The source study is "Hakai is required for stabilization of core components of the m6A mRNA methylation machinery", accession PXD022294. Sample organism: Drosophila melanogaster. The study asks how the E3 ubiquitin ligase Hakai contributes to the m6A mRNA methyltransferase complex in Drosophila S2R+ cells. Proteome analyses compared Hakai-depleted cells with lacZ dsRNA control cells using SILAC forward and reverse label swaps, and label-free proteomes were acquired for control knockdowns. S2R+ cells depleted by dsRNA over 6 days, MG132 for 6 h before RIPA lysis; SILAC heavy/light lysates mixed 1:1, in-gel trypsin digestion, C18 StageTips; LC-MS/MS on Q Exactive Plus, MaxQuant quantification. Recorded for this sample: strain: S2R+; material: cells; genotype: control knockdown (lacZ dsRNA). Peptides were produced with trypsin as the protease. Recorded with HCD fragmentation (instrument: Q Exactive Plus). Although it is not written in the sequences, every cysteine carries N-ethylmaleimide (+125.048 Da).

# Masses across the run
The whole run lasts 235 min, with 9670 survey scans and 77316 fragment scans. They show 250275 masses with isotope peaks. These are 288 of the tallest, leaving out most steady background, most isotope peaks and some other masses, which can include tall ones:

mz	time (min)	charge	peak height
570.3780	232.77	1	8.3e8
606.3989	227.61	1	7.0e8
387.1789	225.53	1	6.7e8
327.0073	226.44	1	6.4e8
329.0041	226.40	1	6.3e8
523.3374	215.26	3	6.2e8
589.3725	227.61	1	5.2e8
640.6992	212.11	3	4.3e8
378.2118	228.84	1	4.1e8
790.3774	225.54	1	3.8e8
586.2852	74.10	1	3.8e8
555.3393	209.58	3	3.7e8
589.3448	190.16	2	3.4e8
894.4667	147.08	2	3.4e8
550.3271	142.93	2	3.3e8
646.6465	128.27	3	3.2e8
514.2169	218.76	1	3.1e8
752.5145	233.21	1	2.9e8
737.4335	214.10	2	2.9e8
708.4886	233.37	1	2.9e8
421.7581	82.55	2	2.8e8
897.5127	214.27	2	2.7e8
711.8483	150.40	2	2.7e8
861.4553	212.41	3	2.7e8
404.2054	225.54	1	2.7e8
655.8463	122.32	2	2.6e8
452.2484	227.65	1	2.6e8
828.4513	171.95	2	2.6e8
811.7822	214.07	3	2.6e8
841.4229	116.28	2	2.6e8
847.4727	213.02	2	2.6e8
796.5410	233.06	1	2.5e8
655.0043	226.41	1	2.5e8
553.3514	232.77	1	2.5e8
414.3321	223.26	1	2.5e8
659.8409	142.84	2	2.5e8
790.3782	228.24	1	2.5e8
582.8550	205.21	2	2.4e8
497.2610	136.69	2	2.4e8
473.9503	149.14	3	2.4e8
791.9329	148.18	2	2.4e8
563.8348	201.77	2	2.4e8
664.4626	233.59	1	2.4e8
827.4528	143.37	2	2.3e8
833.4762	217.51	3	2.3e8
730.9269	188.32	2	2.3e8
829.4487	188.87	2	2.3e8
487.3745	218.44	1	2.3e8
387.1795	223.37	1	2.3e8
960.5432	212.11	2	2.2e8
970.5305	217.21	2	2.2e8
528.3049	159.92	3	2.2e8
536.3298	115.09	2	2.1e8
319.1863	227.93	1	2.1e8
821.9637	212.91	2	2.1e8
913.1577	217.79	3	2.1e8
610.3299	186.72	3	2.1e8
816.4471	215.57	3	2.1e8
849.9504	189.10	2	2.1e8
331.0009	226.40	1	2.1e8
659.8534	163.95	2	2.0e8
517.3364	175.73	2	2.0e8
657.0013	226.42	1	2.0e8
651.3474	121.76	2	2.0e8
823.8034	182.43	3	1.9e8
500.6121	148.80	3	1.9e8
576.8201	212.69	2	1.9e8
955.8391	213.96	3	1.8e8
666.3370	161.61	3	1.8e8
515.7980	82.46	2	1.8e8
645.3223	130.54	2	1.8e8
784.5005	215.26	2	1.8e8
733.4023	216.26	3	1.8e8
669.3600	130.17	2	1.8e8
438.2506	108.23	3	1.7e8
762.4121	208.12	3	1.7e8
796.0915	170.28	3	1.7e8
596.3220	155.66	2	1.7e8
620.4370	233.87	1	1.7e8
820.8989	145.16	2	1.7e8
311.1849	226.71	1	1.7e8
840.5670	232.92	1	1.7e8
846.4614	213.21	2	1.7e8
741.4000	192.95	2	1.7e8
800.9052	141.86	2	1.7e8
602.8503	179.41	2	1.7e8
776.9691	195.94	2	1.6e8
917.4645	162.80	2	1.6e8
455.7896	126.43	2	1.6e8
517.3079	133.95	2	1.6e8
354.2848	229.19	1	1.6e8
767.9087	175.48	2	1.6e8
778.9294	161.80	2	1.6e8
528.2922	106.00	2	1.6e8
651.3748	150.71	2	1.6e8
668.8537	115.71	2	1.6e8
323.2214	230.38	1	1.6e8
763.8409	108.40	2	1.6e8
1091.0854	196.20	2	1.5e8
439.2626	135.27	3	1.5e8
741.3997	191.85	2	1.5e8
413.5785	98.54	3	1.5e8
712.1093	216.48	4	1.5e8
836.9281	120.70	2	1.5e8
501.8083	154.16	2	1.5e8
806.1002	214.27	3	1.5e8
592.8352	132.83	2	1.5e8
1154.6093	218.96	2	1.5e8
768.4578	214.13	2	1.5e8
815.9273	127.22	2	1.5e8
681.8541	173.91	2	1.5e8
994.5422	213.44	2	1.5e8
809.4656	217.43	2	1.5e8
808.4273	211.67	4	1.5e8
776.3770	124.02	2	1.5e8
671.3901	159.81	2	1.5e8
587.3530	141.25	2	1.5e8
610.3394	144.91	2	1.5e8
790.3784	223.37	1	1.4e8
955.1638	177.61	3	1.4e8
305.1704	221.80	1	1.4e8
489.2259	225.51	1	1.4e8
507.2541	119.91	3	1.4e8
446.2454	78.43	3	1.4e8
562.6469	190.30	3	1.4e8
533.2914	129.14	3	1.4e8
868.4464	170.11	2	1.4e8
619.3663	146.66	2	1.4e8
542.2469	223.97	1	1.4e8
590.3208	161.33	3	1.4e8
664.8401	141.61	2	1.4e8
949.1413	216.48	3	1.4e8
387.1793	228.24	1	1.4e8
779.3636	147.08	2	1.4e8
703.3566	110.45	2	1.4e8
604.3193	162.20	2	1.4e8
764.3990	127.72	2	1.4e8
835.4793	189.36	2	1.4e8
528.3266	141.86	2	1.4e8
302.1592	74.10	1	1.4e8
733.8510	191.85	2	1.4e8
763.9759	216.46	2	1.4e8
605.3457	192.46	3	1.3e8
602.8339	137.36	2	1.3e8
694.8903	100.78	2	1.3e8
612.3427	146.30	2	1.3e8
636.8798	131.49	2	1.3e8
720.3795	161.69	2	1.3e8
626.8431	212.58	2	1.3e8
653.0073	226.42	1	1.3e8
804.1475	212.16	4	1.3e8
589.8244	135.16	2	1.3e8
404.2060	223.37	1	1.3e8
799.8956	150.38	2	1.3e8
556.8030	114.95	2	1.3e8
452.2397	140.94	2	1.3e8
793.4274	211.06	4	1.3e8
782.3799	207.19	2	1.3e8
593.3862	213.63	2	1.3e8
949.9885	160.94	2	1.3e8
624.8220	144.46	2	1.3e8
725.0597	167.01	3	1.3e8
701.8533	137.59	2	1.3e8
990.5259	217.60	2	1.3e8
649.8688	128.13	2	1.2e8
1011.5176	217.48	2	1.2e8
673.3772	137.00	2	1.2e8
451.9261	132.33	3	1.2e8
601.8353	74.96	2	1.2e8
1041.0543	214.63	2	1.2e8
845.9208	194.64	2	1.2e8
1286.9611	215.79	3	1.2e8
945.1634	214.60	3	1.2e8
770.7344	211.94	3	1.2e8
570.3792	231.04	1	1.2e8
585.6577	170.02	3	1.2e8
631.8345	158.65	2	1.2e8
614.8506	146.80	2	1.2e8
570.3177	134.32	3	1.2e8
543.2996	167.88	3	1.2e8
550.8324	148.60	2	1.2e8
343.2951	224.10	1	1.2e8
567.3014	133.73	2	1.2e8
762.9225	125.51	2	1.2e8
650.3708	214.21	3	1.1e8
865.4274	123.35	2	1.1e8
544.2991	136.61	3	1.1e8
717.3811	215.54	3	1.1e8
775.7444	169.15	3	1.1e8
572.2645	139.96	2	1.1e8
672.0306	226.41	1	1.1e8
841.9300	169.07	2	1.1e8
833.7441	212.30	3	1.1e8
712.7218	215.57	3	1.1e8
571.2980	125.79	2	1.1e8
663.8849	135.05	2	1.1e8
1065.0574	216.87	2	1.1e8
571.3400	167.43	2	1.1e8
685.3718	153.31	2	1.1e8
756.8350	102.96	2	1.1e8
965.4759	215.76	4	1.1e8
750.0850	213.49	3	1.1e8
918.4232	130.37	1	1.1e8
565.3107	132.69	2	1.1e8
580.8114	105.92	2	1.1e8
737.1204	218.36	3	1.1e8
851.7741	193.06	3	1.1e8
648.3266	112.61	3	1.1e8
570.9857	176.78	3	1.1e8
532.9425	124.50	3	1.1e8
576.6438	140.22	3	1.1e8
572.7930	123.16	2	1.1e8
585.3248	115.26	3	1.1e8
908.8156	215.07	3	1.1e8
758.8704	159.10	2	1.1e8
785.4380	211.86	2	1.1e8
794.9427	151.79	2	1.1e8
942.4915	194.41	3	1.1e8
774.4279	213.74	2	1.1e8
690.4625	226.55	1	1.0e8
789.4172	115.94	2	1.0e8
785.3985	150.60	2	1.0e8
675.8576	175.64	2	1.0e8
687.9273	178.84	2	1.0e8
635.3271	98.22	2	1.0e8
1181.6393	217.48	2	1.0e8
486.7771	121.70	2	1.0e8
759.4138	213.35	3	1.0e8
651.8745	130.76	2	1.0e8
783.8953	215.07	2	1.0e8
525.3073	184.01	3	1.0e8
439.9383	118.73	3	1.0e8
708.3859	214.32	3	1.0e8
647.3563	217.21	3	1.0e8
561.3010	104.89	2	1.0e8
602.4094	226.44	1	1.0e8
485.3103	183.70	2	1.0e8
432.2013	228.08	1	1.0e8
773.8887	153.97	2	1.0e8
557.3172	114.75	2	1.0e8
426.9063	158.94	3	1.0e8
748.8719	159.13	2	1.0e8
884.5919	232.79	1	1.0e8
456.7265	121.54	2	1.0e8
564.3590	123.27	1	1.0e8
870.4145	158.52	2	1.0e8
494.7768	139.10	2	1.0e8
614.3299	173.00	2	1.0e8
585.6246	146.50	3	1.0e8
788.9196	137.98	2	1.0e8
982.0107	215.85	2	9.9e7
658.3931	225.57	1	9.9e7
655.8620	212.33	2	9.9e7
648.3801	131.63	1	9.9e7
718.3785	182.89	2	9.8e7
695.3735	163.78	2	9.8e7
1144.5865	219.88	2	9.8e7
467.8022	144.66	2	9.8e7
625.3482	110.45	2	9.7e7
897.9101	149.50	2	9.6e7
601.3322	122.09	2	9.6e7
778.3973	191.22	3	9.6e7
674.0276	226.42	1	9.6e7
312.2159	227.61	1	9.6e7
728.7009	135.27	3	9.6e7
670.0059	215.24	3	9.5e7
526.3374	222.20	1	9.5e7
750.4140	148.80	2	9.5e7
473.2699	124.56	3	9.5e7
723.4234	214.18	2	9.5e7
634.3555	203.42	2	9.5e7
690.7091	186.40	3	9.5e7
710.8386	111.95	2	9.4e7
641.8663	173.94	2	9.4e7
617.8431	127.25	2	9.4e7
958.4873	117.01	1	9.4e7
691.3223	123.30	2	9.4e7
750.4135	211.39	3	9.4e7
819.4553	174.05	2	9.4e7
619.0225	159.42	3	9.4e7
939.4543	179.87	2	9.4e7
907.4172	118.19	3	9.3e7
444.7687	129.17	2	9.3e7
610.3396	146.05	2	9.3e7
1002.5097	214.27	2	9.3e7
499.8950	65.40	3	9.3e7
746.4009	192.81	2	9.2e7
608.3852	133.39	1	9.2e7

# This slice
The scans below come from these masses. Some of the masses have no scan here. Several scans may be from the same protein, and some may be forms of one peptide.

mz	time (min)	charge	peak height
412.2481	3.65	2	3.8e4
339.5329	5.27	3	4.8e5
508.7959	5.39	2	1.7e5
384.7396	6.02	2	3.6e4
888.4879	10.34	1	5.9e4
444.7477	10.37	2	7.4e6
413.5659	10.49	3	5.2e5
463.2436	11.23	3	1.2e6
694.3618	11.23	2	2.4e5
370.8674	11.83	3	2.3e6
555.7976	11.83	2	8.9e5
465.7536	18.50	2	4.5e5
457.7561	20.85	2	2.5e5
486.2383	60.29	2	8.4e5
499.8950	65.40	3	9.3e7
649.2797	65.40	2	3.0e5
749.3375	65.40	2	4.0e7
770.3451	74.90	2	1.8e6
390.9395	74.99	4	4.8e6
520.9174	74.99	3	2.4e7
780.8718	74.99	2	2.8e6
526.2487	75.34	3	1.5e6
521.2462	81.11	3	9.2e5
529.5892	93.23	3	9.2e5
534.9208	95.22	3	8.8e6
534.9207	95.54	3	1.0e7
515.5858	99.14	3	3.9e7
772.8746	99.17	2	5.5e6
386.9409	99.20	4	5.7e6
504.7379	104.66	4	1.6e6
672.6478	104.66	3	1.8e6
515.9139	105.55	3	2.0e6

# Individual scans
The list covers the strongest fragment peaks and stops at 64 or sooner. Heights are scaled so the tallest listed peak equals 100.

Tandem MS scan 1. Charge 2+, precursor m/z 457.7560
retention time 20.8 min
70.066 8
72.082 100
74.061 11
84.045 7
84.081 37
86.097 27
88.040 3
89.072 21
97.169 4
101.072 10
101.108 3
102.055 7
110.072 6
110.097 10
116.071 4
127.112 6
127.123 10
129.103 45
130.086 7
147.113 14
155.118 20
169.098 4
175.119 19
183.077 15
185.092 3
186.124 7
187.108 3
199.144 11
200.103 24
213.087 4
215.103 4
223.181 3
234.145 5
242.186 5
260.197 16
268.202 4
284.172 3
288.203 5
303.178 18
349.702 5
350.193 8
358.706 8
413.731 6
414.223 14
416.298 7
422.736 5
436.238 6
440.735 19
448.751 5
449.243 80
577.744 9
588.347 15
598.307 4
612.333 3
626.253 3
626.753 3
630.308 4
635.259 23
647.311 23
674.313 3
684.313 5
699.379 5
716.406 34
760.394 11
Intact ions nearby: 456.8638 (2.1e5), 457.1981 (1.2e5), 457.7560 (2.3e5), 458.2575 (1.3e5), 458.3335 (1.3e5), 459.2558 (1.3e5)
Peak identities: no ion series assigned
Match: not identified

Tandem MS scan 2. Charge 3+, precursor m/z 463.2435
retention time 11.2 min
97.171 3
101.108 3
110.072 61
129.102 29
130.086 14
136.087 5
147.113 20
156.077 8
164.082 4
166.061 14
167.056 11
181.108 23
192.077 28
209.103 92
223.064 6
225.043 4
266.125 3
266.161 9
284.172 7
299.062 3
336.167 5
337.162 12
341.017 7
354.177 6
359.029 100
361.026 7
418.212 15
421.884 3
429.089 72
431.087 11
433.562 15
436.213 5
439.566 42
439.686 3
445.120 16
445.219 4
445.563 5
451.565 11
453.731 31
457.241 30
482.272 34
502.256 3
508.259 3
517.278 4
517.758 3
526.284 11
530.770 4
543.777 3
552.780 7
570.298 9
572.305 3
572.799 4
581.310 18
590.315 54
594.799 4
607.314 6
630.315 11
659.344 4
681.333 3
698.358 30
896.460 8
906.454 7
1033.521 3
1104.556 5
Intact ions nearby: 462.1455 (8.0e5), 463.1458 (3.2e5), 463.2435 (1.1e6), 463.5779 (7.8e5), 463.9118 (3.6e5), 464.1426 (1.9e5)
Peak identities:
- 101.108: K immonium
- 110.072: H immonium
- 129.102: y1-H2O
- 130.086: y1-NH3
- 147.113: y1
- 181.108: a2
- 209.103: b2
- 266.125: internal-HQ
- 266.161: y2-H2O
- 284.172: y2
- 336.167: internal-PTH
- 337.162: b3
- 439.566: y11+++
- 445.219: b8-NH3++
- 453.731: b8++
- 457.241: parent-H2O+++
- 482.272: y4
- 502.256: b9++
- 517.278: y9-H2O++
- 526.284: y9++
- 543.777: b10-H2O++
- 552.780: b10++
- 581.310: y10-H2O++
- 590.315: y10++
- 906.454: b8
- 1104.556: b10
Match: AHQAIRNDPTHK (confidence 0.99)
Source protein: Large ribosomal subunit protein uL18 (RpL5, Q9W5R8)

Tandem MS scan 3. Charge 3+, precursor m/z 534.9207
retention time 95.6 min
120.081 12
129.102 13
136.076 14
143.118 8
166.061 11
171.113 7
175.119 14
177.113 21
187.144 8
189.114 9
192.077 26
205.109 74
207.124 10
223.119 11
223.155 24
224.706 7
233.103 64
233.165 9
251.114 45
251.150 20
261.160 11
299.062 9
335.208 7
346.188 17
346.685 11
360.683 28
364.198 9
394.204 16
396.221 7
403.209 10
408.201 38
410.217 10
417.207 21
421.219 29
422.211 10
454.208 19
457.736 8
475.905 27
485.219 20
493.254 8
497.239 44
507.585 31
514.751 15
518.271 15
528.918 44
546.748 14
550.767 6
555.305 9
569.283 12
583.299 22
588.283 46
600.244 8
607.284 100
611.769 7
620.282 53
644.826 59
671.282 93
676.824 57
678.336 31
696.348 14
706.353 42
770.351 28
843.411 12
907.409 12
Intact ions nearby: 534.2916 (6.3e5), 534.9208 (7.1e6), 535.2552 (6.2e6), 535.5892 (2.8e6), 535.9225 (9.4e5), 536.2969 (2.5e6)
Peak identities:
- 120.081: F immonium
- 136.076: Y immonium
- 143.118: internal-VA-CO
- 171.113: internal-VA
- 175.119: y1
- 223.119: a2
- 223.155: internal-HI-CO
- 233.103: b2-H2O
- 233.165: internal-IF-CO
- 251.114: b2
- 251.150: internal-HI
- 261.160: internal-IF
- 346.188: b3-H2O
- 364.198: b3
- 408.201: b7-H2O++
- 417.207: b7++
- 421.219: y3-CH4SO
- 422.211: y7-CH4SO++
- 454.208: y7++
- 457.736: b8-H2O++
- 485.219: y3
- 493.254: b4-H2O
- 497.239: y12+++
- 514.751: y9-CH4SO++
- 528.918: parent-H2O+++
- 546.748: y9++
- 550.767: b10-H2O++
- 588.283: y10-CH4SO++
- 600.244: y4
- 607.284: y5-CH4SO
- 611.769: y10-NH3++
- 620.282: y10++
- 644.826: y11-CH4SO++
- 671.282: y5
- 676.824: y11++
- 678.336: b6-H2O
- 696.348: b6
- 706.353: y6-CH4SO
- 770.351: y6
- 843.411: y7-CH4SO
- 907.409: y7
Match: (+42.01)-AHIFGQHVADYM(+15.99)R (confidence 0.75)
Source protein: Large ribosomal subunit protein uL18 (RpL5, Q9W5R8), if the peptide is right

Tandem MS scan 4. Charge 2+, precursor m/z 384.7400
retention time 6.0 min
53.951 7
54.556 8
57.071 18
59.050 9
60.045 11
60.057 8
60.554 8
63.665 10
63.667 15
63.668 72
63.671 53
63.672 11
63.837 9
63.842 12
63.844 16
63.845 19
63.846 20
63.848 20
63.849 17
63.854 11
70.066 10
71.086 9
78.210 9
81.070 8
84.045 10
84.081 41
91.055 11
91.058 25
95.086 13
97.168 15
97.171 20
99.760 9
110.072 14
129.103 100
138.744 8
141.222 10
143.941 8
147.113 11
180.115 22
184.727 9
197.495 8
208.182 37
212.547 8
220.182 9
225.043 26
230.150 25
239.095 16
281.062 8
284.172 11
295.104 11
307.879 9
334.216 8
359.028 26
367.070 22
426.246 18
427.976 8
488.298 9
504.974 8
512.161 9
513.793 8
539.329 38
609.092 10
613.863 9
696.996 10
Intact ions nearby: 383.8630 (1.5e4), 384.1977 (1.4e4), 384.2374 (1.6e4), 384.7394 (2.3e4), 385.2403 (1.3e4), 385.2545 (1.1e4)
Peak identities:
- 84.081: K-NH3 immonium
- 110.072: H immonium
- 129.103: y1-H2O
- 147.113: y1
- 230.150: b2
- 284.172: y2
- 334.216: y6++
- 426.246: y4
- 539.329: y5
Match: TKIAAHK (confidence 0.90)
Source protein: Large ribosomal subunit protein uL18 (RpL5, Q9W5R8)

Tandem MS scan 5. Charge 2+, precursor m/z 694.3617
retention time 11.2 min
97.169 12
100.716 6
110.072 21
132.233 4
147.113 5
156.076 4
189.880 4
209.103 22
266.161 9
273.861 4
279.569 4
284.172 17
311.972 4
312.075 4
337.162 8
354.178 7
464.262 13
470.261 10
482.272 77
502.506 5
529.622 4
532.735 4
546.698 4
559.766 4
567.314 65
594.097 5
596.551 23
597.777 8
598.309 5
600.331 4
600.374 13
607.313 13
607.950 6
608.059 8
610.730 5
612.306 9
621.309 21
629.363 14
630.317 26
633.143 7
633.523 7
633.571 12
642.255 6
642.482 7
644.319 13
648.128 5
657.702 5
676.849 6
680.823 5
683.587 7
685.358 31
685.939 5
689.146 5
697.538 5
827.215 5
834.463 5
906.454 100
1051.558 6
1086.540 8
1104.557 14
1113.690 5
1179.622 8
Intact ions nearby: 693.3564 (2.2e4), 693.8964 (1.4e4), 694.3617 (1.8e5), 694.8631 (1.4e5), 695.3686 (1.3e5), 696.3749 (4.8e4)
The same neutral mass as scan 2, in a different charge state and at about the same time. Shared peaks include scan 2's b2, b3, b8, b10, y1, y2 and y4.
Peak identities:
- 110.072: H immonium
- 147.113: y1
- 209.103: b2
- 266.161: y2-H2O
- 284.172: y2
- 337.162: b3
- 464.262: y4-H2O
- 482.272: y4
- 612.306: b11-H2O++
- 621.309: b11++
- 685.358: parent-H2O++
- 906.454: b8
- 1051.558: y9
- 1086.540: b10-H2O
- 1104.557: b10
- 1179.622: y10
Match: AHQAIRNDPTHK (confidence 0.90)
Source protein: Large ribosomal subunit protein uL18 (RpL5, Q9W5R8)

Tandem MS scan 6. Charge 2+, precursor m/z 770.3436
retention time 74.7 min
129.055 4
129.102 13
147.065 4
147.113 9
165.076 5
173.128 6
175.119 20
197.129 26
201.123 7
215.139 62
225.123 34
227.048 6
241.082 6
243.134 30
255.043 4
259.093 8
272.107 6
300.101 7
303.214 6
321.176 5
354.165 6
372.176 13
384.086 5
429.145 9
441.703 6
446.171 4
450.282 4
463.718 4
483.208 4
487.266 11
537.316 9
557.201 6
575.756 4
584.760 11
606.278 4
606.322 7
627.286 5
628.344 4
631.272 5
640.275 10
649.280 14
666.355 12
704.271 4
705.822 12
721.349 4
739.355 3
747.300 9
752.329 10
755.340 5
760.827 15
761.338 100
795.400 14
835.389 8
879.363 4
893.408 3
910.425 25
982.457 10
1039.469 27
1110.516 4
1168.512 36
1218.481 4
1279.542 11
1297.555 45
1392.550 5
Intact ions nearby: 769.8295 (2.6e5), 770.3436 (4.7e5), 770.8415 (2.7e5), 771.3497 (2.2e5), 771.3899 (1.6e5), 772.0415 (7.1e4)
Peak identities:
- 175.119: y1
- 215.139: a2
- 225.123: b2-H2O
- 241.082: internal-EE-H2O
- 243.134: b2
- 259.093: internal-EE
- 303.214: y2
- 354.165: b3-H2O
- 372.176: b3
- 450.282: y3
- 483.208: b4-H2O
- 537.316: y4
- 575.756: y9-H2O++
- 584.760: y9++
- 640.275: y10-H2O++
- 649.280: y10++
- 666.355: y5
- 705.822: y11++
- 761.338: parent-H2O++
- 795.400: y6
- 893.408: y7-NH3
- 910.425: y7
- 1039.469: y8
- 1168.512: y9
- 1279.542: y10-H2O
- 1297.555: y10
Match: (+42.01)-SLEEEDEESFKR (confidence 0.70)
Source protein: Large ribosomal subunit protein uL18 (RpL5, Q9W5R8), if the peptide is right

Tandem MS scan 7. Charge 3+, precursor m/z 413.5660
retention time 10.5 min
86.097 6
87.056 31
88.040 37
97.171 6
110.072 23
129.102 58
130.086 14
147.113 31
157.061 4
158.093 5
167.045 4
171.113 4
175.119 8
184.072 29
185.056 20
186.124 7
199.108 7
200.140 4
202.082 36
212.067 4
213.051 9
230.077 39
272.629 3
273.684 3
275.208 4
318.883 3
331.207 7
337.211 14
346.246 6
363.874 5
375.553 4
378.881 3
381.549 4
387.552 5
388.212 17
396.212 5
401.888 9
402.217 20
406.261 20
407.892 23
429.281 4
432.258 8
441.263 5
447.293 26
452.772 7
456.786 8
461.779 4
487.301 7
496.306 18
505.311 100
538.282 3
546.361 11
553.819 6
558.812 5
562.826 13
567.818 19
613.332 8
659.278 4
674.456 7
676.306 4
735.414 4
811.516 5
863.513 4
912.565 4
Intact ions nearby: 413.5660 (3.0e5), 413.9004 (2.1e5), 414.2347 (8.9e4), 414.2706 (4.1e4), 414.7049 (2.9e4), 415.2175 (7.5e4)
Peak identities:
- 87.056: a1
- 88.040: D immonium
- 110.072: H immonium
- 129.102: y1-H2O
- 130.086: y1-NH3
- 147.113: y1
- 171.113: internal-PT-CO
- 199.108: internal-PT
- 200.140: internal-AK
- 202.082: a2
- 212.067: b2-H2O
- 213.051: b2-NH3
- 230.077: b2
- 273.684: y5++
- 275.208: y2
- 337.211: y9+++
- 346.246: y3
- 375.553: y10+++
- 406.261: y7++
- 407.892: parent-NH3+++
- 429.281: y4-H2O
- 447.293: y4
- 456.786: y8++
- 496.306: y9-H2O++
- 505.311: y9++
- 538.282: b10-NH3++
- 546.361: y5
- 553.819: y10-H2O++
- 562.826: y10++
- 674.456: y6
- 676.306: b6-NH3
- 811.516: y7
- 912.565: y8
Match: NDPTHKVTAKK (confidence 0.99)
Source protein: Large ribosomal subunit protein uL18 (RpL5, Q9W5R8)

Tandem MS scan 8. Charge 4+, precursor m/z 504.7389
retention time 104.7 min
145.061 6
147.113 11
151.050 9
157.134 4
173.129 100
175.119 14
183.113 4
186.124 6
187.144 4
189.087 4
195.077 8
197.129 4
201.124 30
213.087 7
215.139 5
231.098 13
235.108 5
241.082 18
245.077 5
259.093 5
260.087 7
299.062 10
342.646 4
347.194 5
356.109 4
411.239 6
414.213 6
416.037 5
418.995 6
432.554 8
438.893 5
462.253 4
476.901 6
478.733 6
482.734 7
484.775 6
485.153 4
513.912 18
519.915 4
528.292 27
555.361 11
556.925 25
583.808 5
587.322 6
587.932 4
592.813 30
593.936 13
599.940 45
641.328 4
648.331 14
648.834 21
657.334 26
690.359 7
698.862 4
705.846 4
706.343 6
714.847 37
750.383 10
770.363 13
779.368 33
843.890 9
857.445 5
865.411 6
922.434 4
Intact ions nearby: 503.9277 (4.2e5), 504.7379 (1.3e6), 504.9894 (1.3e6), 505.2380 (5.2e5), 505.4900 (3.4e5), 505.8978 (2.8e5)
Peak identities:
- 173.129: a2
- 175.119: y1
- 183.113: b2-H2O
- 201.124: b2
- 231.098: internal-EE-CO
- 235.108: internal-SF
- 241.082: internal-EE-H2O
- 245.077: internal-ED
- 259.093: internal-EE
- 347.194: y5++
- 411.239: y6++
- 476.901: y11+++
- 484.775: y7++
- 519.915: y12+++
- 528.292: y8++
- 583.808: y9-H2O++
- 592.813: y9++
- 648.331: y10-H2O++
- 648.834: y10-H2O++ isotope
- 657.334: y10++
- 705.846: y11-H2O++
- 706.343: y11-H2O++ isotope
- 714.847: y11++
- 770.363: y12-H2O++
- 779.368: y12++
- 843.890: y13++
Match: SLEEEDEESFKRQFSR (confidence 0.99)
Source protein: Large ribosomal subunit protein uL18 (RpL5, Q9W5R8)

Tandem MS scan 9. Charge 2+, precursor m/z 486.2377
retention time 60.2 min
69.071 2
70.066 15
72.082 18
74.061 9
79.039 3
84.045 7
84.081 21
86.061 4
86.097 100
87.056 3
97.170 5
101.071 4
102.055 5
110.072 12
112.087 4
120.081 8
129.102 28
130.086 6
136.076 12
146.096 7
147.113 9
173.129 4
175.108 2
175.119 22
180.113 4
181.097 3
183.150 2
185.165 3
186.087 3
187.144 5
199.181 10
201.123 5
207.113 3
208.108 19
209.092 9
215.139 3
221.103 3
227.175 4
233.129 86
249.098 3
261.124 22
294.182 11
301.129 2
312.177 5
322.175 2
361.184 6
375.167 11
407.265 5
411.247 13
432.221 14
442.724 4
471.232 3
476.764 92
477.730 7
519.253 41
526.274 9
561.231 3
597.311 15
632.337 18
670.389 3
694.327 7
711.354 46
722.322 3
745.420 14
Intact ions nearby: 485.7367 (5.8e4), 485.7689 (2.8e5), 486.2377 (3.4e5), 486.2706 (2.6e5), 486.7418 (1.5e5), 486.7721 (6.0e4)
Peak identities:
- 72.082: V immonium
- 86.061: a1
- 87.056: N immonium
- 110.072: H immonium
- 112.087: R-NH3 immonium
- 120.081: F immonium
- 175.119: y1
- 233.129: a2
- 261.124: b2
- 312.177: y2
- 375.167: b3
- 411.247: y3
- 477.730: parent-NH3++
- 526.274: y4
- 561.231: b5
- 597.311: y5
- 694.327: y6-NH3
- 711.354: y6
Match: (+26.02)-SFNADVHR (confidence 0.45)
Source protein: Large ribosomal subunit protein uL18 (RpL5, Q9W5R8), if the peptide is right

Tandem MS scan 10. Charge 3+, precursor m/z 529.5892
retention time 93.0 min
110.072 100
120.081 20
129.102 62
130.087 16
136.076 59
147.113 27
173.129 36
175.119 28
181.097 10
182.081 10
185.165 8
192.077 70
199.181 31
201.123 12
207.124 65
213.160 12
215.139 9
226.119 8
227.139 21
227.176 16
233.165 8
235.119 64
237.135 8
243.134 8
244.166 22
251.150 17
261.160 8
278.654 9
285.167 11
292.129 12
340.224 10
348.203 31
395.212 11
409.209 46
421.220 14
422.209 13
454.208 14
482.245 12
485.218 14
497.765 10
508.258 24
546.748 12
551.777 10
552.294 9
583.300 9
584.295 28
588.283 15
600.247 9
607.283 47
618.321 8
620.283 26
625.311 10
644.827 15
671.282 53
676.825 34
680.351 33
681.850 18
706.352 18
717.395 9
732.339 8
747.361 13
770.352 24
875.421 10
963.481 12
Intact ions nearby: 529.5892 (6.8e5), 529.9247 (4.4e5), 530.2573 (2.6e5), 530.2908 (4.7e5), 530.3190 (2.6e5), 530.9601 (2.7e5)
Peak identities:
- 110.072: H immonium
- 120.081: F immonium
- 136.076: Y immonium
- 175.119: y1
- 207.124: a2
- 233.165: internal-IF-CO
- 235.119: b2
- 237.135: internal-HV
- 251.150: internal-HI
- 261.160: internal-IF
- 348.203: b3
- 409.209: b7++
- 421.220: y3-CH4SO
- 422.209: y7-CH4SO++
- 454.208: y7++
- 485.218: y3
- 508.258: parent-CH4SO+++
- 546.748: y9++
- 551.777: b10++
- 552.294: b5
- 588.283: y10-CH4SO++
- 600.247: y4
- 607.283: y5-CH4SO
- 620.283: y10++
- 644.827: y11-CH4SO++
- 671.282: y5
- 676.825: y11++
- 680.351: b6
- 706.352: y6-CH4SO
- 770.352: y6
Match: (+26.02)-AHIFGQHVADYM(+15.99)R (confidence 0.85)
Source protein: Large ribosomal subunit protein uL18 (RpL5, Q9W5R8)

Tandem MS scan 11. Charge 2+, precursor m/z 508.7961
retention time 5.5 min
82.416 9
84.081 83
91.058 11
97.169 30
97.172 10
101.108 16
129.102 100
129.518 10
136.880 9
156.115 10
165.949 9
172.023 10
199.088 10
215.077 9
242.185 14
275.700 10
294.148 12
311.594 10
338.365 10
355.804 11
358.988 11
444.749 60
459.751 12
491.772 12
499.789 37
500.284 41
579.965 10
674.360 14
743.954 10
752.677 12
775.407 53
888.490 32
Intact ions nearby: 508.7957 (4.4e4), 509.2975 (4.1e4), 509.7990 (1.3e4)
Peak identities:
- 84.081: K-NH3 immonium
- 101.108: a1
- 129.102: y1-H2O
- 242.185: b2
- 444.749: y7++
- 499.789: parent-H2O++
- 500.284: parent-NH3++
- 674.360: y5
- 775.407: y6
- 888.490: y7
Match: KLTNEQRK (confidence 0.90)
Source protein: Large ribosomal subunit protein uL18 (RpL5, Q9W5R8)

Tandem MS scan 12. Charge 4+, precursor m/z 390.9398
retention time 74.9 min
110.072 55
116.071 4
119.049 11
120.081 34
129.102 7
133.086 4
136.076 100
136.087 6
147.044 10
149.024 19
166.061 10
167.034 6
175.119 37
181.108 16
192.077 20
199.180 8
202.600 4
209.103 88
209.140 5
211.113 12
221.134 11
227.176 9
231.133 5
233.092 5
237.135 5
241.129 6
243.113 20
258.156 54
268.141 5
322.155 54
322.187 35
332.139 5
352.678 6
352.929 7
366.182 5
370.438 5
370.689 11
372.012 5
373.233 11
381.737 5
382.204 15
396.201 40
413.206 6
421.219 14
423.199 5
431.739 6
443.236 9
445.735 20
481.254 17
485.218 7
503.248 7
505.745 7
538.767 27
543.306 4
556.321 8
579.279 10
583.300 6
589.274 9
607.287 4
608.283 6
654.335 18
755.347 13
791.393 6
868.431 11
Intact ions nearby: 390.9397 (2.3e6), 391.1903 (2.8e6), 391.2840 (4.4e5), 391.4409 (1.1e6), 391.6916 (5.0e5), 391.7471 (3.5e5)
Against scan 10, this peptide measures about 26.02 Da lighter. Shared peaks include that scan's y1 and y3. Shifted by that mass, divided by the ion's charge: scan 10's b2 to 209.103, b3 to 322.187, b6 to 654.335, b7++ to 396.201, b10++ to 538.767.
Peak identities:
- 110.072: H immonium
- 120.081: F immonium
- 136.076: Y immonium
- 175.119: y1
- 181.108: a2
- 209.103: b2
- 209.140: internal-HV-CO
- 211.113: y3-CH4SO++
- 237.135: internal-HV
- 243.113: y3++
- 258.156: y2-CH4SO
- 322.155: y2
- 322.187: b3
- 396.201: b7++
- 421.219: y3-CH4SO
- 423.199: internal-HVAD
- 445.735: b8++
- 481.254: b9++
- 485.218: y3
- 538.767: b10++
- 607.287: y5-CH4SO
- 654.335: b6
- 791.393: b7
Match: AHIFGQHVADYM(+15.99)R (confidence 0.99)
Source protein: Large ribosomal subunit protein uL18 (RpL5, Q9W5R8)

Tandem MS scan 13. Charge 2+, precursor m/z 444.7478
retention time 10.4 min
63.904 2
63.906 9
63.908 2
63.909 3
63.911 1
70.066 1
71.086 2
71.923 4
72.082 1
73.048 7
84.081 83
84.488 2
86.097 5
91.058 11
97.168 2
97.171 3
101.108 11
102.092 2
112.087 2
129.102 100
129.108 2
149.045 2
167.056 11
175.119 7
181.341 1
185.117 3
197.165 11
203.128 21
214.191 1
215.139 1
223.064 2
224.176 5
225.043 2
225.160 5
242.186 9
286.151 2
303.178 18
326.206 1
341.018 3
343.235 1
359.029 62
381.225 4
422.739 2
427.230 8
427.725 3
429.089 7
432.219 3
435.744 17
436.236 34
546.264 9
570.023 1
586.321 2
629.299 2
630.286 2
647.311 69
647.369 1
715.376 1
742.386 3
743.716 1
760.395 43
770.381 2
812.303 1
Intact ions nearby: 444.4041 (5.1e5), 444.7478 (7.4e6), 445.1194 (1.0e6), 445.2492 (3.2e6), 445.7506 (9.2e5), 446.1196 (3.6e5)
Compared with scan 11, this peptide measures about 128.10 Da lighter. Recurring here: scan 11's b2. Shifted by that mass: that scan's y5 to 546.264 (y4 here), y6 to 647.311 (y5 here), y7 to 760.395 (y6 here).
Peak identities:
- 84.081: K-NH3 immonium
- 86.097: L/I immonium
- 101.108: a1
- 112.087: R-NH3 immonium
- 175.119: y1
- 214.191: a2
- 224.176: b2-H2O
- 225.160: b2-NH3
- 242.186: b2
- 286.151: y2-NH3
- 303.178: y2
- 326.206: b3-NH3
- 343.235: b3
- 432.219: y3
- 435.744: parent-H2O++
- 436.236: parent-NH3++
- 546.264: y4
- 586.321: b5
- 629.299: y5-H2O
- 630.286: y5-NH3
- 647.311: y5
- 742.386: y6-H2O
- 760.395: y6
Match: KLTNEQR (confidence 0.99)
Source protein: Large ribosomal subunit protein uL18 (RpL5, Q9W5R8)

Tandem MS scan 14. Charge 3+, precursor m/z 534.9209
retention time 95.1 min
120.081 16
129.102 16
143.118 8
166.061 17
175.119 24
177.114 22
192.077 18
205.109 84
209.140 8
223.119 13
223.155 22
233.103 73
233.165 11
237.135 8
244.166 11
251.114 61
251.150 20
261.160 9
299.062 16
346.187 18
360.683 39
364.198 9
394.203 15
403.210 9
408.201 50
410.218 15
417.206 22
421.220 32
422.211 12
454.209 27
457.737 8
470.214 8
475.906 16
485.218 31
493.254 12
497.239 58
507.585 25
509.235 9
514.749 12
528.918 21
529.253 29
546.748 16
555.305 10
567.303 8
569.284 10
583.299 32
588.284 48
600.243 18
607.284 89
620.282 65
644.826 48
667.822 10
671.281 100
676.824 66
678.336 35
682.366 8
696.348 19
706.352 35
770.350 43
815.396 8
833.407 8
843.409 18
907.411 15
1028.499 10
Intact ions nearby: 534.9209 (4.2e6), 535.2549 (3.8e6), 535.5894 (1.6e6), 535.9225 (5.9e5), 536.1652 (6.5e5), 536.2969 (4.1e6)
Compared with scan 12, the neutral mass is about 42.01 Da heavier. Shared peaks include that scan's y1 and y3. Moved by the same mass, divided by the ion's charge: scan 12's b2 to 251.114, b3 to 364.198, b6 to 696.348, b7 to 833.407, b7++ to 417.206.
Peak identities:
- 120.081: F immonium
- 175.119: y1
- 209.140: internal-HV-CO
- 223.119: a2
- 223.155: internal-HI-CO
- 233.103: b2-H2O
- 233.165: internal-IF-CO
- 237.135: internal-HV
- 251.114: b2
- 251.150: internal-HI
- 261.160: internal-IF
- 346.187: b3-H2O
- 364.198: b3
- 408.201: b7-H2O++
- 417.206: b7++
- 421.220: y3-CH4SO
- 422.211: y7-CH4SO++
- 454.209: y7++
- 457.737: b8-H2O++
- 470.214: internal-FGQH
- 485.218: y3
- 493.254: b4-H2O
- 497.239: y12+++
- 509.235: y8-H2O++
- 514.749: y9-CH4SO++
- 528.918: parent-H2O+++
- 529.253: parent-H2O+++ isotope
- 546.748: y9++
- 588.284: y10-CH4SO++
- 600.243: y4
- 607.284: y5-CH4SO
- 620.282: y10++
- 644.826: y11-CH4SO++
- 667.822: y11-H2O++
- 671.281: y5
- 676.824: y11++
- 678.336: b6-H2O
- 696.348: b6
- 706.352: y6-CH4SO
- 770.350: y6
- 815.396: b7-H2O
- 833.407: b7
- 843.409: y7-CH4SO
- 907.411: y7
Match: (+42.01)-AHIFGQHVADYM(+15.99)R (confidence 0.80)
Source protein: Large ribosomal subunit protein uL18 (RpL5, Q9W5R8), if the peptide is right

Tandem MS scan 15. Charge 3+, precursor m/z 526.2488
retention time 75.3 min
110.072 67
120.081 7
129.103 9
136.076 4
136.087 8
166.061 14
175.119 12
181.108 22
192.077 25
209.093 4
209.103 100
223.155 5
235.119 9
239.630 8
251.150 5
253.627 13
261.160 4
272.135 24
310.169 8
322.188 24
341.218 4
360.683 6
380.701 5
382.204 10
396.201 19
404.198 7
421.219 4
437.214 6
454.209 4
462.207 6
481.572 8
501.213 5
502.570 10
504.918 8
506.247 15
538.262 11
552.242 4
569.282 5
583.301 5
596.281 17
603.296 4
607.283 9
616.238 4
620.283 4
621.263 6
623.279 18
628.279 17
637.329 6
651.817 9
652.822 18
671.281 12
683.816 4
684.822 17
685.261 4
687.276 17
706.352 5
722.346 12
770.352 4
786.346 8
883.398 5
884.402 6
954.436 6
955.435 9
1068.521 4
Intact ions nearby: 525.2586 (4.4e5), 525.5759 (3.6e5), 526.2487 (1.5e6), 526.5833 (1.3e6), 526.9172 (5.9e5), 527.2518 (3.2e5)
Relative to scan 12, this peptide measures about 15.99 Da heavier. Recurring here: that scan's b2, b3, b7++ and y1. Moved by the same mass: that scan's y3 to 501.213.
Peak identities:
- 110.072: H immonium
- 120.081: F immonium
- 136.076: Y immonium
- 175.119: y1
- 181.108: a2
- 209.103: b2
- 223.155: internal-HI-CO
- 251.150: internal-HI
- 261.160: internal-IF
- 322.188: b3
- 396.201: b7++
- 462.207: y7++
- 501.213: y3
- 502.570: y12+++
- 616.238: y4
- 628.279: y10++
- 684.822: y11++
- 687.276: y5
- 786.346: y6
Match: AHIFGQHVADYM(+31.99)R (confidence 0.90)
Source protein: Large ribosomal subunit protein uL18 (RpL5, Q9W5R8)

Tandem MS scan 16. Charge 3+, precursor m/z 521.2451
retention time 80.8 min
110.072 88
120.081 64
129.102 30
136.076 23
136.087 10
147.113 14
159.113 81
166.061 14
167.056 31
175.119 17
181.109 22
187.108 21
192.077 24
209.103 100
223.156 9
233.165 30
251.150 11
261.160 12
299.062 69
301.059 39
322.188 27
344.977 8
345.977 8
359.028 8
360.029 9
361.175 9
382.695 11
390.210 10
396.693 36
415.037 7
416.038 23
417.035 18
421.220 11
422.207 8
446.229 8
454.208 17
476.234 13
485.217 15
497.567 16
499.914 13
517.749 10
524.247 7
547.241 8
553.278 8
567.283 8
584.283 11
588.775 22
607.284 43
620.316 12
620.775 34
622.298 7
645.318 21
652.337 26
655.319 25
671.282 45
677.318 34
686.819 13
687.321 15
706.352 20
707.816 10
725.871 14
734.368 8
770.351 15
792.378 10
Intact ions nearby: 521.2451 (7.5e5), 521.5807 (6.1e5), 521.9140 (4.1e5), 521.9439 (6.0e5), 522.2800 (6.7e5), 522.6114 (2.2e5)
Compared with scan 12, this peptide measures about 0.98 Da heavier. Shared peaks include scan 12's b2, b3, y1 and y3. Shifted by that mass, divided by the ion's charge: scan 12's b6 to 655.319, b7 to 792.378, b7++ to 396.693, b8++ to 446.229.
Peak identities:
- 110.072: H immonium
- 120.081: F immonium
- 136.076: Y immonium
- 175.119: y1
- 181.109: a2
- 209.103: b2
- 223.156: internal-HI-CO
- 233.165: internal-IF-CO
- 251.150: internal-HI
- 261.160: internal-IF
- 322.188: b3
- 396.693: b7++
- 421.220: y3-CH4SO
- 422.207: y7-CH4SO++
- 446.229: b8++
- 454.208: y7++
- 485.217: y3
- 497.567: y12+++
- 499.914: parent-CH4SO+++
- 547.241: y9++
- 588.775: y10-CH4SO++
- 607.284: y5-CH4SO
- 620.775: y10++
- 645.318: y11-CH4SO++
- 655.319: b6
- 671.282: y5
- 677.318: y11++
- 706.352: y6-CH4SO
- 770.351: y6
- 792.378: b7
Match: AHIFGQ(+0.98)HVADYM(+15.99)R (confidence 0.98)
Source protein: Large ribosomal subunit protein uL18 (RpL5, Q9W5R8)

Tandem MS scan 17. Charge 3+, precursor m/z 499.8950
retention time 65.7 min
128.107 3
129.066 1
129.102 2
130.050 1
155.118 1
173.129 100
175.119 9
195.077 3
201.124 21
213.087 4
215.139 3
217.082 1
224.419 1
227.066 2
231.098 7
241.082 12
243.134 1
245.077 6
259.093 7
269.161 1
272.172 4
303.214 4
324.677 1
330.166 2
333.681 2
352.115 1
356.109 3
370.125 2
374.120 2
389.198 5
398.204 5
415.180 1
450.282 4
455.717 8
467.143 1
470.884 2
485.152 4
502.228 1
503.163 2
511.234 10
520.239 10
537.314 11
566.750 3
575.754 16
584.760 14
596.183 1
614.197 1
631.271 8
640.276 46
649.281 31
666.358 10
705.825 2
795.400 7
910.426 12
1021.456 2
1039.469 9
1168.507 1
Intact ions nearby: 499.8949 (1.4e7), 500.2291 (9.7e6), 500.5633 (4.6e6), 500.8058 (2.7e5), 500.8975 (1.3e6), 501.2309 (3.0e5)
Against scan 8, the neutral mass is about 518.26 Da lighter. Shared peaks include that scan's b2 and y1. Moved by the same mass, divided by the ion's charge: scan 8's y8++ to 269.161 (y4++ here), y9++ to 333.681 (y5++ here), y10++ to 398.204 (y6++ here), y11++ to 455.717 (y7++ here), y12++ to 520.239 (y8++ here).
Peak identities:
- 173.129: a2
- 175.119: y1
- 201.124: b2
- 215.139: internal-LE-CO
- 217.082: internal-ES
- 227.066: internal-ED-H2O
- 231.098: internal-EE-CO
- 241.082: internal-EE-H2O
- 243.134: internal-LE
- 245.077: internal-ED
- 259.093: internal-EE
- 269.161: y4++
- 303.214: y2
- 324.677: y5-H2O++
- 330.166: b3
- 333.681: y5++
- 356.109: internal-EED-H2O
- 374.120: internal-EED
- 389.198: y6-H2O++
- 398.204: y6++
- 450.282: y3
- 455.717: y7++
- 470.884: y11+++
- 503.163: internal-EEED
- 511.234: y8-H2O++
- 520.239: y8++
- 537.314: y4
- 575.754: y9-H2O++
- 584.760: y9++
- 640.276: y10-H2O++
- 649.281: y10++
- 666.358: y5
- 705.825: y11++
- 795.400: y6
- 910.426: y7
- 1021.456: y8-H2O
- 1039.469: y8
- 1168.507: y9
Match: SLEEEDEESFKR (confidence 0.99)
Source protein: Large ribosomal subunit protein uL18 (RpL5, Q9W5R8)

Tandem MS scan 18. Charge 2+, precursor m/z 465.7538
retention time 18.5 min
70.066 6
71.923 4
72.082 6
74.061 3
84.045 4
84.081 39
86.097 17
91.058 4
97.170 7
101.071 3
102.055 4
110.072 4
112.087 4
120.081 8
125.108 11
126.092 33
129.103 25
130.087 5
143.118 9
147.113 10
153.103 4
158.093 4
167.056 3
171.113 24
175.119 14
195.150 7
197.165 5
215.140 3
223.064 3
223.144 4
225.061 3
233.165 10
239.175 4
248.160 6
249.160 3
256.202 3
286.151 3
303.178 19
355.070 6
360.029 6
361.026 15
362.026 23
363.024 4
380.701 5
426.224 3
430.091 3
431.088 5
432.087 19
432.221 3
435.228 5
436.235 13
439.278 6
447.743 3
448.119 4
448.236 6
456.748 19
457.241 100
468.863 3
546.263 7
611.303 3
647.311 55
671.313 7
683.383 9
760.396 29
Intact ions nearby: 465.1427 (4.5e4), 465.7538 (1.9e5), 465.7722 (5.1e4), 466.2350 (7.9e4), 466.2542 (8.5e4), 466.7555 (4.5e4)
Against scan 13, this peptide measures about 42.01 Da heavier. Shared peaks include that scan's y1, y2, y3, y4, y5 and y6.
Peak identities:
- 74.061: T immonium
- 84.045: E-H2O immonium
- 84.081: K-NH3 immonium
- 86.097: L/I immonium
- 101.071: Q immonium
- 102.055: E immonium
- 112.087: R-NH3 immonium
- 143.118: a1
- 158.093: y1-NH3
- 171.113: b1
- 175.119: y1
- 215.140: internal-LT
- 256.202: a2
- 286.151: y2-NH3
- 303.178: y2
- 380.701: y6++
- 432.221: y3
- 456.748: parent-H2O++
- 457.241: parent-NH3++
- 546.263: y4
- 611.303: b5-NH3
- 647.311: y5
- 760.396: y6
Match: (+42.01)-KLTNEQR (confidence 0.90)
Source protein: Large ribosomal subunit protein uL18 (RpL5, Q9W5R8)

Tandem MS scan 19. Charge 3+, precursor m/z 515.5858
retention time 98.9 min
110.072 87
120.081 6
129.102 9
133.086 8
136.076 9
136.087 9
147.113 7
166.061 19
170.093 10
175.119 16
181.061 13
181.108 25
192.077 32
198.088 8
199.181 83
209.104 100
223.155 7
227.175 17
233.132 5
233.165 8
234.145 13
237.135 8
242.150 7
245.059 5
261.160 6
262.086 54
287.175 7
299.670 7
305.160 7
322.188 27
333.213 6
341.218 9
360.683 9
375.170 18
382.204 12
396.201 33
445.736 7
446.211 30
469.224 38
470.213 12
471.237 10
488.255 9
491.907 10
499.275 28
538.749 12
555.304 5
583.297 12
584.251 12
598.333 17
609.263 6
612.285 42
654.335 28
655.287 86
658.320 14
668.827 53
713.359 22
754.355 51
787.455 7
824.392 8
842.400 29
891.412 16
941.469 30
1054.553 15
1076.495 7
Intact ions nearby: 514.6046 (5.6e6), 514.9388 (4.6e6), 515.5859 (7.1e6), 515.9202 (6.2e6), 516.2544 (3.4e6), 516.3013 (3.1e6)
Compared with scan 12, the neutral mass is about 15.99 Da lighter. Recurring here: that scan's b2, b3, b6, b7++, b8++ and y1. Moved by the same mass: scan 12's y3 to 469.224.
Peak identities:
- 110.072: H immonium
- 120.081: F immonium
- 136.076: Y immonium
- 175.119: y1
- 181.108: a2
- 209.104: b2
- 233.165: internal-IF-CO
- 237.135: internal-HV
- 261.160: internal-IF
- 322.188: b3
- 396.201: b7++
- 445.736: b8++
- 446.211: y7++
- 469.224: y3
- 470.213: internal-FGQH
- 491.907: y12+++
- 538.749: y9++
- 584.251: y4
- 612.285: y10++
- 654.335: b6
- 655.287: y5
- 668.827: y11++
- 754.355: y6
- 891.412: y7
- 1076.495: y9
Match: AHIFGQHVADYMR (confidence 0.99)
Source protein: Large ribosomal subunit protein uL18 (RpL5, Q9W5R8)
Apparently also in the isolation window: LINM(+15.99)IVEDGAHVSK (3+), giving y1 147.113, b2 227.175, y2 234.145, y3 333.213, b3 341.218, b4 488.255, y6 598.333, y7 713.359, y8 842.400, y9 941.469, y10 1054.553

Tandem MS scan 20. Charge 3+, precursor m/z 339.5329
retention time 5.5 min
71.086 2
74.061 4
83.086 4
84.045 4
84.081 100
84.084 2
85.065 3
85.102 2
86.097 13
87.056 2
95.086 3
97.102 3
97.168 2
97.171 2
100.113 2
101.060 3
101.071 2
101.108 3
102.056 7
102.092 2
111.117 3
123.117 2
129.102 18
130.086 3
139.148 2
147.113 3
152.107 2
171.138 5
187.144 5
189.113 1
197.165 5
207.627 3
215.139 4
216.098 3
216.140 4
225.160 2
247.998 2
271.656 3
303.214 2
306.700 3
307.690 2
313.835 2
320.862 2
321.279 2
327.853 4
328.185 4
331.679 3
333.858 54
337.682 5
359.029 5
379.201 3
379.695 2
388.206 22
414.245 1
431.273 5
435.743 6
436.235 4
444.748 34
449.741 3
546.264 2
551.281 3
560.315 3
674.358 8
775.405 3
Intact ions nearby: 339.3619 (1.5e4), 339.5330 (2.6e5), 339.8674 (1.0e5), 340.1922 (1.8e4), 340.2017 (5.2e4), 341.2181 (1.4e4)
The same neutral mass as scan 11, in a different charge state and at about the same time. Shared peaks include scan 11's y5, y6 and y7++.
Peak identities:
- 74.061: y1++
- 84.045: E-H2O immonium
- 84.081: K-NH3 immonium
- 86.097: L/I immonium
- 87.056: N immonium
- 101.071: Q immonium
- 101.108: a1
- 102.056: E immonium
- 129.102: y1-H2O
- 130.086: y1-NH3
- 147.113: y1
- 187.144: internal-LT-CO
- 207.627: y3-NH3++
- 215.139: internal-LT
- 216.098: internal-TN
- 216.140: y3++
- 225.160: b2-NH3
- 271.656: y4-H2O++
- 303.214: y2
- 333.858: parent-NH3+++
- 337.682: y5++
- 379.201: y6-H2O++
- 379.695: y6-NH3++
- 388.206: y6++
- 414.245: y3-NH3
- 431.273: y3
- 435.743: b7++
- 436.235: y7-NH3++
- 444.748: y7++
- 560.315: y4
- 674.358: y5
- 775.405: y6
Match: KLTNEQRK (confidence 0.99)
Source protein: Large ribosomal subunit protein uL18 (RpL5, Q9W5R8)

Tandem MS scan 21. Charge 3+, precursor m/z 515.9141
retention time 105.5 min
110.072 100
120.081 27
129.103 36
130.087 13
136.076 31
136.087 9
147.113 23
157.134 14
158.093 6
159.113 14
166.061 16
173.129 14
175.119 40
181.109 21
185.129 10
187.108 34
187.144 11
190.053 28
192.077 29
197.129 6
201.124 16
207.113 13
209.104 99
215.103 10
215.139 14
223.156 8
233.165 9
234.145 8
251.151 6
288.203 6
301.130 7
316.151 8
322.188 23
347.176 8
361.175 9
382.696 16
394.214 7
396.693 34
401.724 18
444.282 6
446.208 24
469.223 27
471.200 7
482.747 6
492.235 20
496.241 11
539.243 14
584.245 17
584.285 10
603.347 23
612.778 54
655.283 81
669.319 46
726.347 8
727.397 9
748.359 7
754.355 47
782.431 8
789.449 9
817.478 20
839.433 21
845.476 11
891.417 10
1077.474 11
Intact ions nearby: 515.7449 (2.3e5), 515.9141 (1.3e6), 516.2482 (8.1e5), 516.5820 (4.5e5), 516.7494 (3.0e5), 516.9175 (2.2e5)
Relative to scan 19, the neutral mass is about 0.98 Da heavier. The peaks in common include scan 19's b3, y1, y3, y4, y5, y6, y7 and y7++. Moved by the same mass, divided by the ion's charge: scan 19's b7++ to 396.693, y9 to 1077.474, y9++ to 539.243, y10++ to 612.778, y11++ to 669.319.
Peak identities:
- 110.072: H immonium
- 120.081: F immonium
- 136.076: Y immonium
- 158.093: y1-NH3
- 175.119: y1
- 181.109: a2
- 209.104: b2
- 223.156: internal-HI-CO
- 251.151: internal-HI
- 322.188: b3
- 396.693: b7++
- 446.208: y7++
- 469.223: y3
- 471.200: internal-FGQ(+0.98)H
- 492.235: y12+++
- 539.243: y9++
- 584.245: y4
- 612.778: y10++
- 655.283: y5
- 669.319: y11++
- 754.355: y6
- 891.417: y7
- 1077.474: y9
Match: AHIFGQ(+0.98)HVADYMR (confidence 0.98)
Source protein: Large ribosomal subunit protein uL18 (RpL5, Q9W5R8)

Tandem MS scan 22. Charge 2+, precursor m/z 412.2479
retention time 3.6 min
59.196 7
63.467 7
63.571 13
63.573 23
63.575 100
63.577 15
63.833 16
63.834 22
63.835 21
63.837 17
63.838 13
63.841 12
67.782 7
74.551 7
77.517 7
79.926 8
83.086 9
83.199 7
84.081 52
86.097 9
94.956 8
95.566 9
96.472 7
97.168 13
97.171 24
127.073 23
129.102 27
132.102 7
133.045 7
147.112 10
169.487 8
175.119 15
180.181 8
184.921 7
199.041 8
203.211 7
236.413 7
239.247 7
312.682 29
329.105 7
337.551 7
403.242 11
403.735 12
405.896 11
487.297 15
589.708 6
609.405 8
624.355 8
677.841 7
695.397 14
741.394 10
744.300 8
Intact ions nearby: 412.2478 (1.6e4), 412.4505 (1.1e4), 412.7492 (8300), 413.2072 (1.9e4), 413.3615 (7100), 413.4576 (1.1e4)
Peak identities:
- 84.081: K-NH3 immonium
- 86.097: L/I immonium
- 175.119: y1
- 312.682: y5++
- 403.242: parent-H2O++
- 403.735: parent-NH3++
- 487.297: y4
- 624.355: y5
- 695.397: y6
Match: KAHQAIR (confidence 0.85)
Source protein: Large ribosomal subunit protein uL18 (RpL5, Q9W5R8)

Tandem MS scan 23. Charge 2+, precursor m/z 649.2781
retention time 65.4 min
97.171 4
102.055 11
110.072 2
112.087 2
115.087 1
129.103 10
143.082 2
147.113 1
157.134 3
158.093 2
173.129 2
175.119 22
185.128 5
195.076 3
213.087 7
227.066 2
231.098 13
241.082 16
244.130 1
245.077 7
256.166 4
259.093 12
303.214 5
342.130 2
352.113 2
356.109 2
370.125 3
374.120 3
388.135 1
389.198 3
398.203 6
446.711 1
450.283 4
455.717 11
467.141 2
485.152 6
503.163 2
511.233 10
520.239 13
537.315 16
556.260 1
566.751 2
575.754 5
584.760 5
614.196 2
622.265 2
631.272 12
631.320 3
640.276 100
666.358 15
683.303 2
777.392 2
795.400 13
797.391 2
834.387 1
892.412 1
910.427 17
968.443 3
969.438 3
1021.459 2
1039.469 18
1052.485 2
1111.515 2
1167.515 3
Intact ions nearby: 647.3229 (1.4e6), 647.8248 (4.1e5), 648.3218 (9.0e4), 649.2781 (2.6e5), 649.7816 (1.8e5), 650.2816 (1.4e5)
Against scan 17, the neutral mass is about 200.12 Da lighter. The two peak together, so the shorter may have broken off the longer in the ion source. Recurring here: scan 17's y5, y6, y6++, y7, y7++, y8, y8++ and y9++.
Peak identities:
- 102.055: a1
- 112.087: R-NH3 immonium
- 158.093: y1-NH3
- 175.119: y1
- 227.066: internal-ED-H2O
- 231.098: a2
- 241.082: b2-H2O
- 245.077: internal-ED
- 259.093: b2
- 303.214: y2
- 356.109: internal-EED-H2O
- 370.125: b3-H2O
- 374.120: internal-EED
- 388.135: b3
- 389.198: y6-H2O++
- 398.203: y6++
- 446.711: y7-H2O++
- 450.283: y3
- 455.717: y7++
- 485.152: b4-H2O
- 503.163: b4
- 511.233: y8-H2O++
- 520.239: y8++
- 537.315: y4
- 575.754: y9-H2O++
- 584.760: y9++
- 614.196: b5-H2O
- 640.276: parent-H2O++
- 666.358: y5
- 777.392: y6-H2O
- 795.400: y6
- 892.412: y7-H2O
- 910.427: y7
- 1021.459: y8-H2O
- 1039.469: y8
Match: EEEDEESFKR (confidence 0.99)
Source protein: Large ribosomal subunit protein uL18 (RpL5, Q9W5R8)

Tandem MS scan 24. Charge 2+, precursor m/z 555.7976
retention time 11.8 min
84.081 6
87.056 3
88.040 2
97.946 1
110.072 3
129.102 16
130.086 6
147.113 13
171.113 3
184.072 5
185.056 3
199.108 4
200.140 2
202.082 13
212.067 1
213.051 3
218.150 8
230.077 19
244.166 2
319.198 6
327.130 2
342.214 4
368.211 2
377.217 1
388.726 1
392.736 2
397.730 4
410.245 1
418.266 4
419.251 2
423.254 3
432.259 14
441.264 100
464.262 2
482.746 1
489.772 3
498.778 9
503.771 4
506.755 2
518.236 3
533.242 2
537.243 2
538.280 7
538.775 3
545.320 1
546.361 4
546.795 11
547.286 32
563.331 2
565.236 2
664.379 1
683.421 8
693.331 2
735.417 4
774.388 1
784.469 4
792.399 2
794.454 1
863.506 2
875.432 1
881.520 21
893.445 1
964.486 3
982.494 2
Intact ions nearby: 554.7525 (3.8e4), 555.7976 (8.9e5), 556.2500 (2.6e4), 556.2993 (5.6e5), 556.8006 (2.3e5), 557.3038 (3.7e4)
Against scan 7, the neutral mass is about 128.10 Da lighter. The peaks in common include that scan's b2 and y1. Moved by the same mass: that scan's y3 to 218.150 (y2 here), y4 to 319.198 (y3 here), y5 to 418.266 (y4 here), y6 to 546.361 (y5 here), y7 to 683.421 (y6 here).
Peak identities:
- 84.081: K-NH3 immonium
- 87.056: a1
- 88.040: D immonium
- 110.072: H immonium
- 129.102: y1-H2O
- 130.086: y1-NH3
- 147.113: y1
- 171.113: internal-PT-CO
- 199.108: internal-PT
- 200.140: y2-H2O
- 202.082: a2
- 212.067: b2-H2O
- 213.051: b2-NH3
- 218.150: y2
- 230.077: b2
- 319.198: y3
- 327.130: b3
- 342.214: y6++
- 392.736: y7++
- 418.266: y4
- 432.259: y8-H2O++
- 441.264: y8++
- 464.262: internal-PTHK
- 482.746: b9++
- 489.772: y9-H2O++
- 498.778: y9++
- 537.243: a5
- 546.361: y5
- 546.795: parent-H2O++
- 547.286: parent-NH3++
- 563.331: internal-PTHKV
- 565.236: b5
- 664.379: internal-PTHKVT
- 683.421: y6
- 693.331: b6
- 774.388: b7-H2O
- 784.469: y7
- 792.399: b7
- 863.506: y8-H2O
- 875.432: b8-H2O
- 881.520: y8
- 893.445: b8
- 964.486: b9
Match: NDPTHKVTAK (confidence 0.99)
Source protein: Large ribosomal subunit protein uL18 (RpL5, Q9W5R8)

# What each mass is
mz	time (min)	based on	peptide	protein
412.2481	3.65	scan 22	KAHQAIR	RpL5
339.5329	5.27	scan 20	KLTNEQRK	RpL5
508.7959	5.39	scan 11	KLTNEQRK	RpL5
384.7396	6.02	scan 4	TKIAAHK	RpL5
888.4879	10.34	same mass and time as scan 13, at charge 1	KLTNEQR	RpL5
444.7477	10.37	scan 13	KLTNEQR	RpL5
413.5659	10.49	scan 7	NDPTHKVTAKK	RpL5
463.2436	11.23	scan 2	AHQAIRNDPTHK	RpL5
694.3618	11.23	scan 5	AHQAIRNDPTHK	RpL5
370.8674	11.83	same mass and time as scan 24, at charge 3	NDPTHKVTAK	RpL5
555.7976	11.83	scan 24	NDPTHKVTAK	RpL5
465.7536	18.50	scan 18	(+42.01)-KLTNEQR	RpL5
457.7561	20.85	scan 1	unlabelled	-
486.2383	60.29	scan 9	(+26.02)-SFNADVHR (only a guess)	RpL5, if the peptide is right
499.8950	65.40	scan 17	SLEEEDEESFKR	RpL5
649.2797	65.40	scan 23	EEEDEESFKR	RpL5
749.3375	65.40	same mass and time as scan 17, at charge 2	SLEEEDEESFKR	RpL5
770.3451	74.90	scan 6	(+42.01)-SLEEEDEESFKR (uncertain)	RpL5, if the peptide is right
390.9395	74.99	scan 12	AHIFGQHVADYM(+15.99)R	RpL5
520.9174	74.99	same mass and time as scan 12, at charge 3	AHIFGQHVADYM(+15.99)R	RpL5
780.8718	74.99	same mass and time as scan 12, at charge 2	AHIFGQHVADYM(+15.99)R	RpL5
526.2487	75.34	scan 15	AHIFGQHVADYM(+31.99)R	RpL5
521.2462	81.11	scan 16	AHIFGQ(+0.98)HVADYM(+15.99)R	RpL5
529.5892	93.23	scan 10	(+26.02)-AHIFGQHVADYM(+15.99)R	RpL5
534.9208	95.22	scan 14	(+42.01)-AHIFGQHVADYM(+15.99)R (uncertain)	RpL5, if the peptide is right
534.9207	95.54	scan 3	(+42.01)-AHIFGQHVADYM(+15.99)R (uncertain)	RpL5, if the peptide is right
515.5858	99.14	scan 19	AHIFGQHVADYMR	RpL5
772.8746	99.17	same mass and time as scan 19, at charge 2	AHIFGQHVADYMR	RpL5
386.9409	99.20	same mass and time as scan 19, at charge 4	AHIFGQHVADYMR	RpL5
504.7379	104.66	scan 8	SLEEEDEESFKRQFSR	RpL5
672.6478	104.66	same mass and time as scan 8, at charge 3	SLEEEDEESFKRQFSR	RpL5
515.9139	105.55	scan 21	AHIFGQ(+0.98)HVADYMR	RpL5

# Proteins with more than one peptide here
- Scans 2, 4, 5, 7, 8, 10, 11, 12, 13, 15, 16, 17, 18, 19, 20, 21, 22, 23 and 24: 11 peptides of Large ribosomal subunit protein uL18 (RpL5, Q9W5R8). These scans cover residues 197-225, 242-259 and 272-286 of its 299 residues. Scans 3, 6, 9 and 14 may belong here too.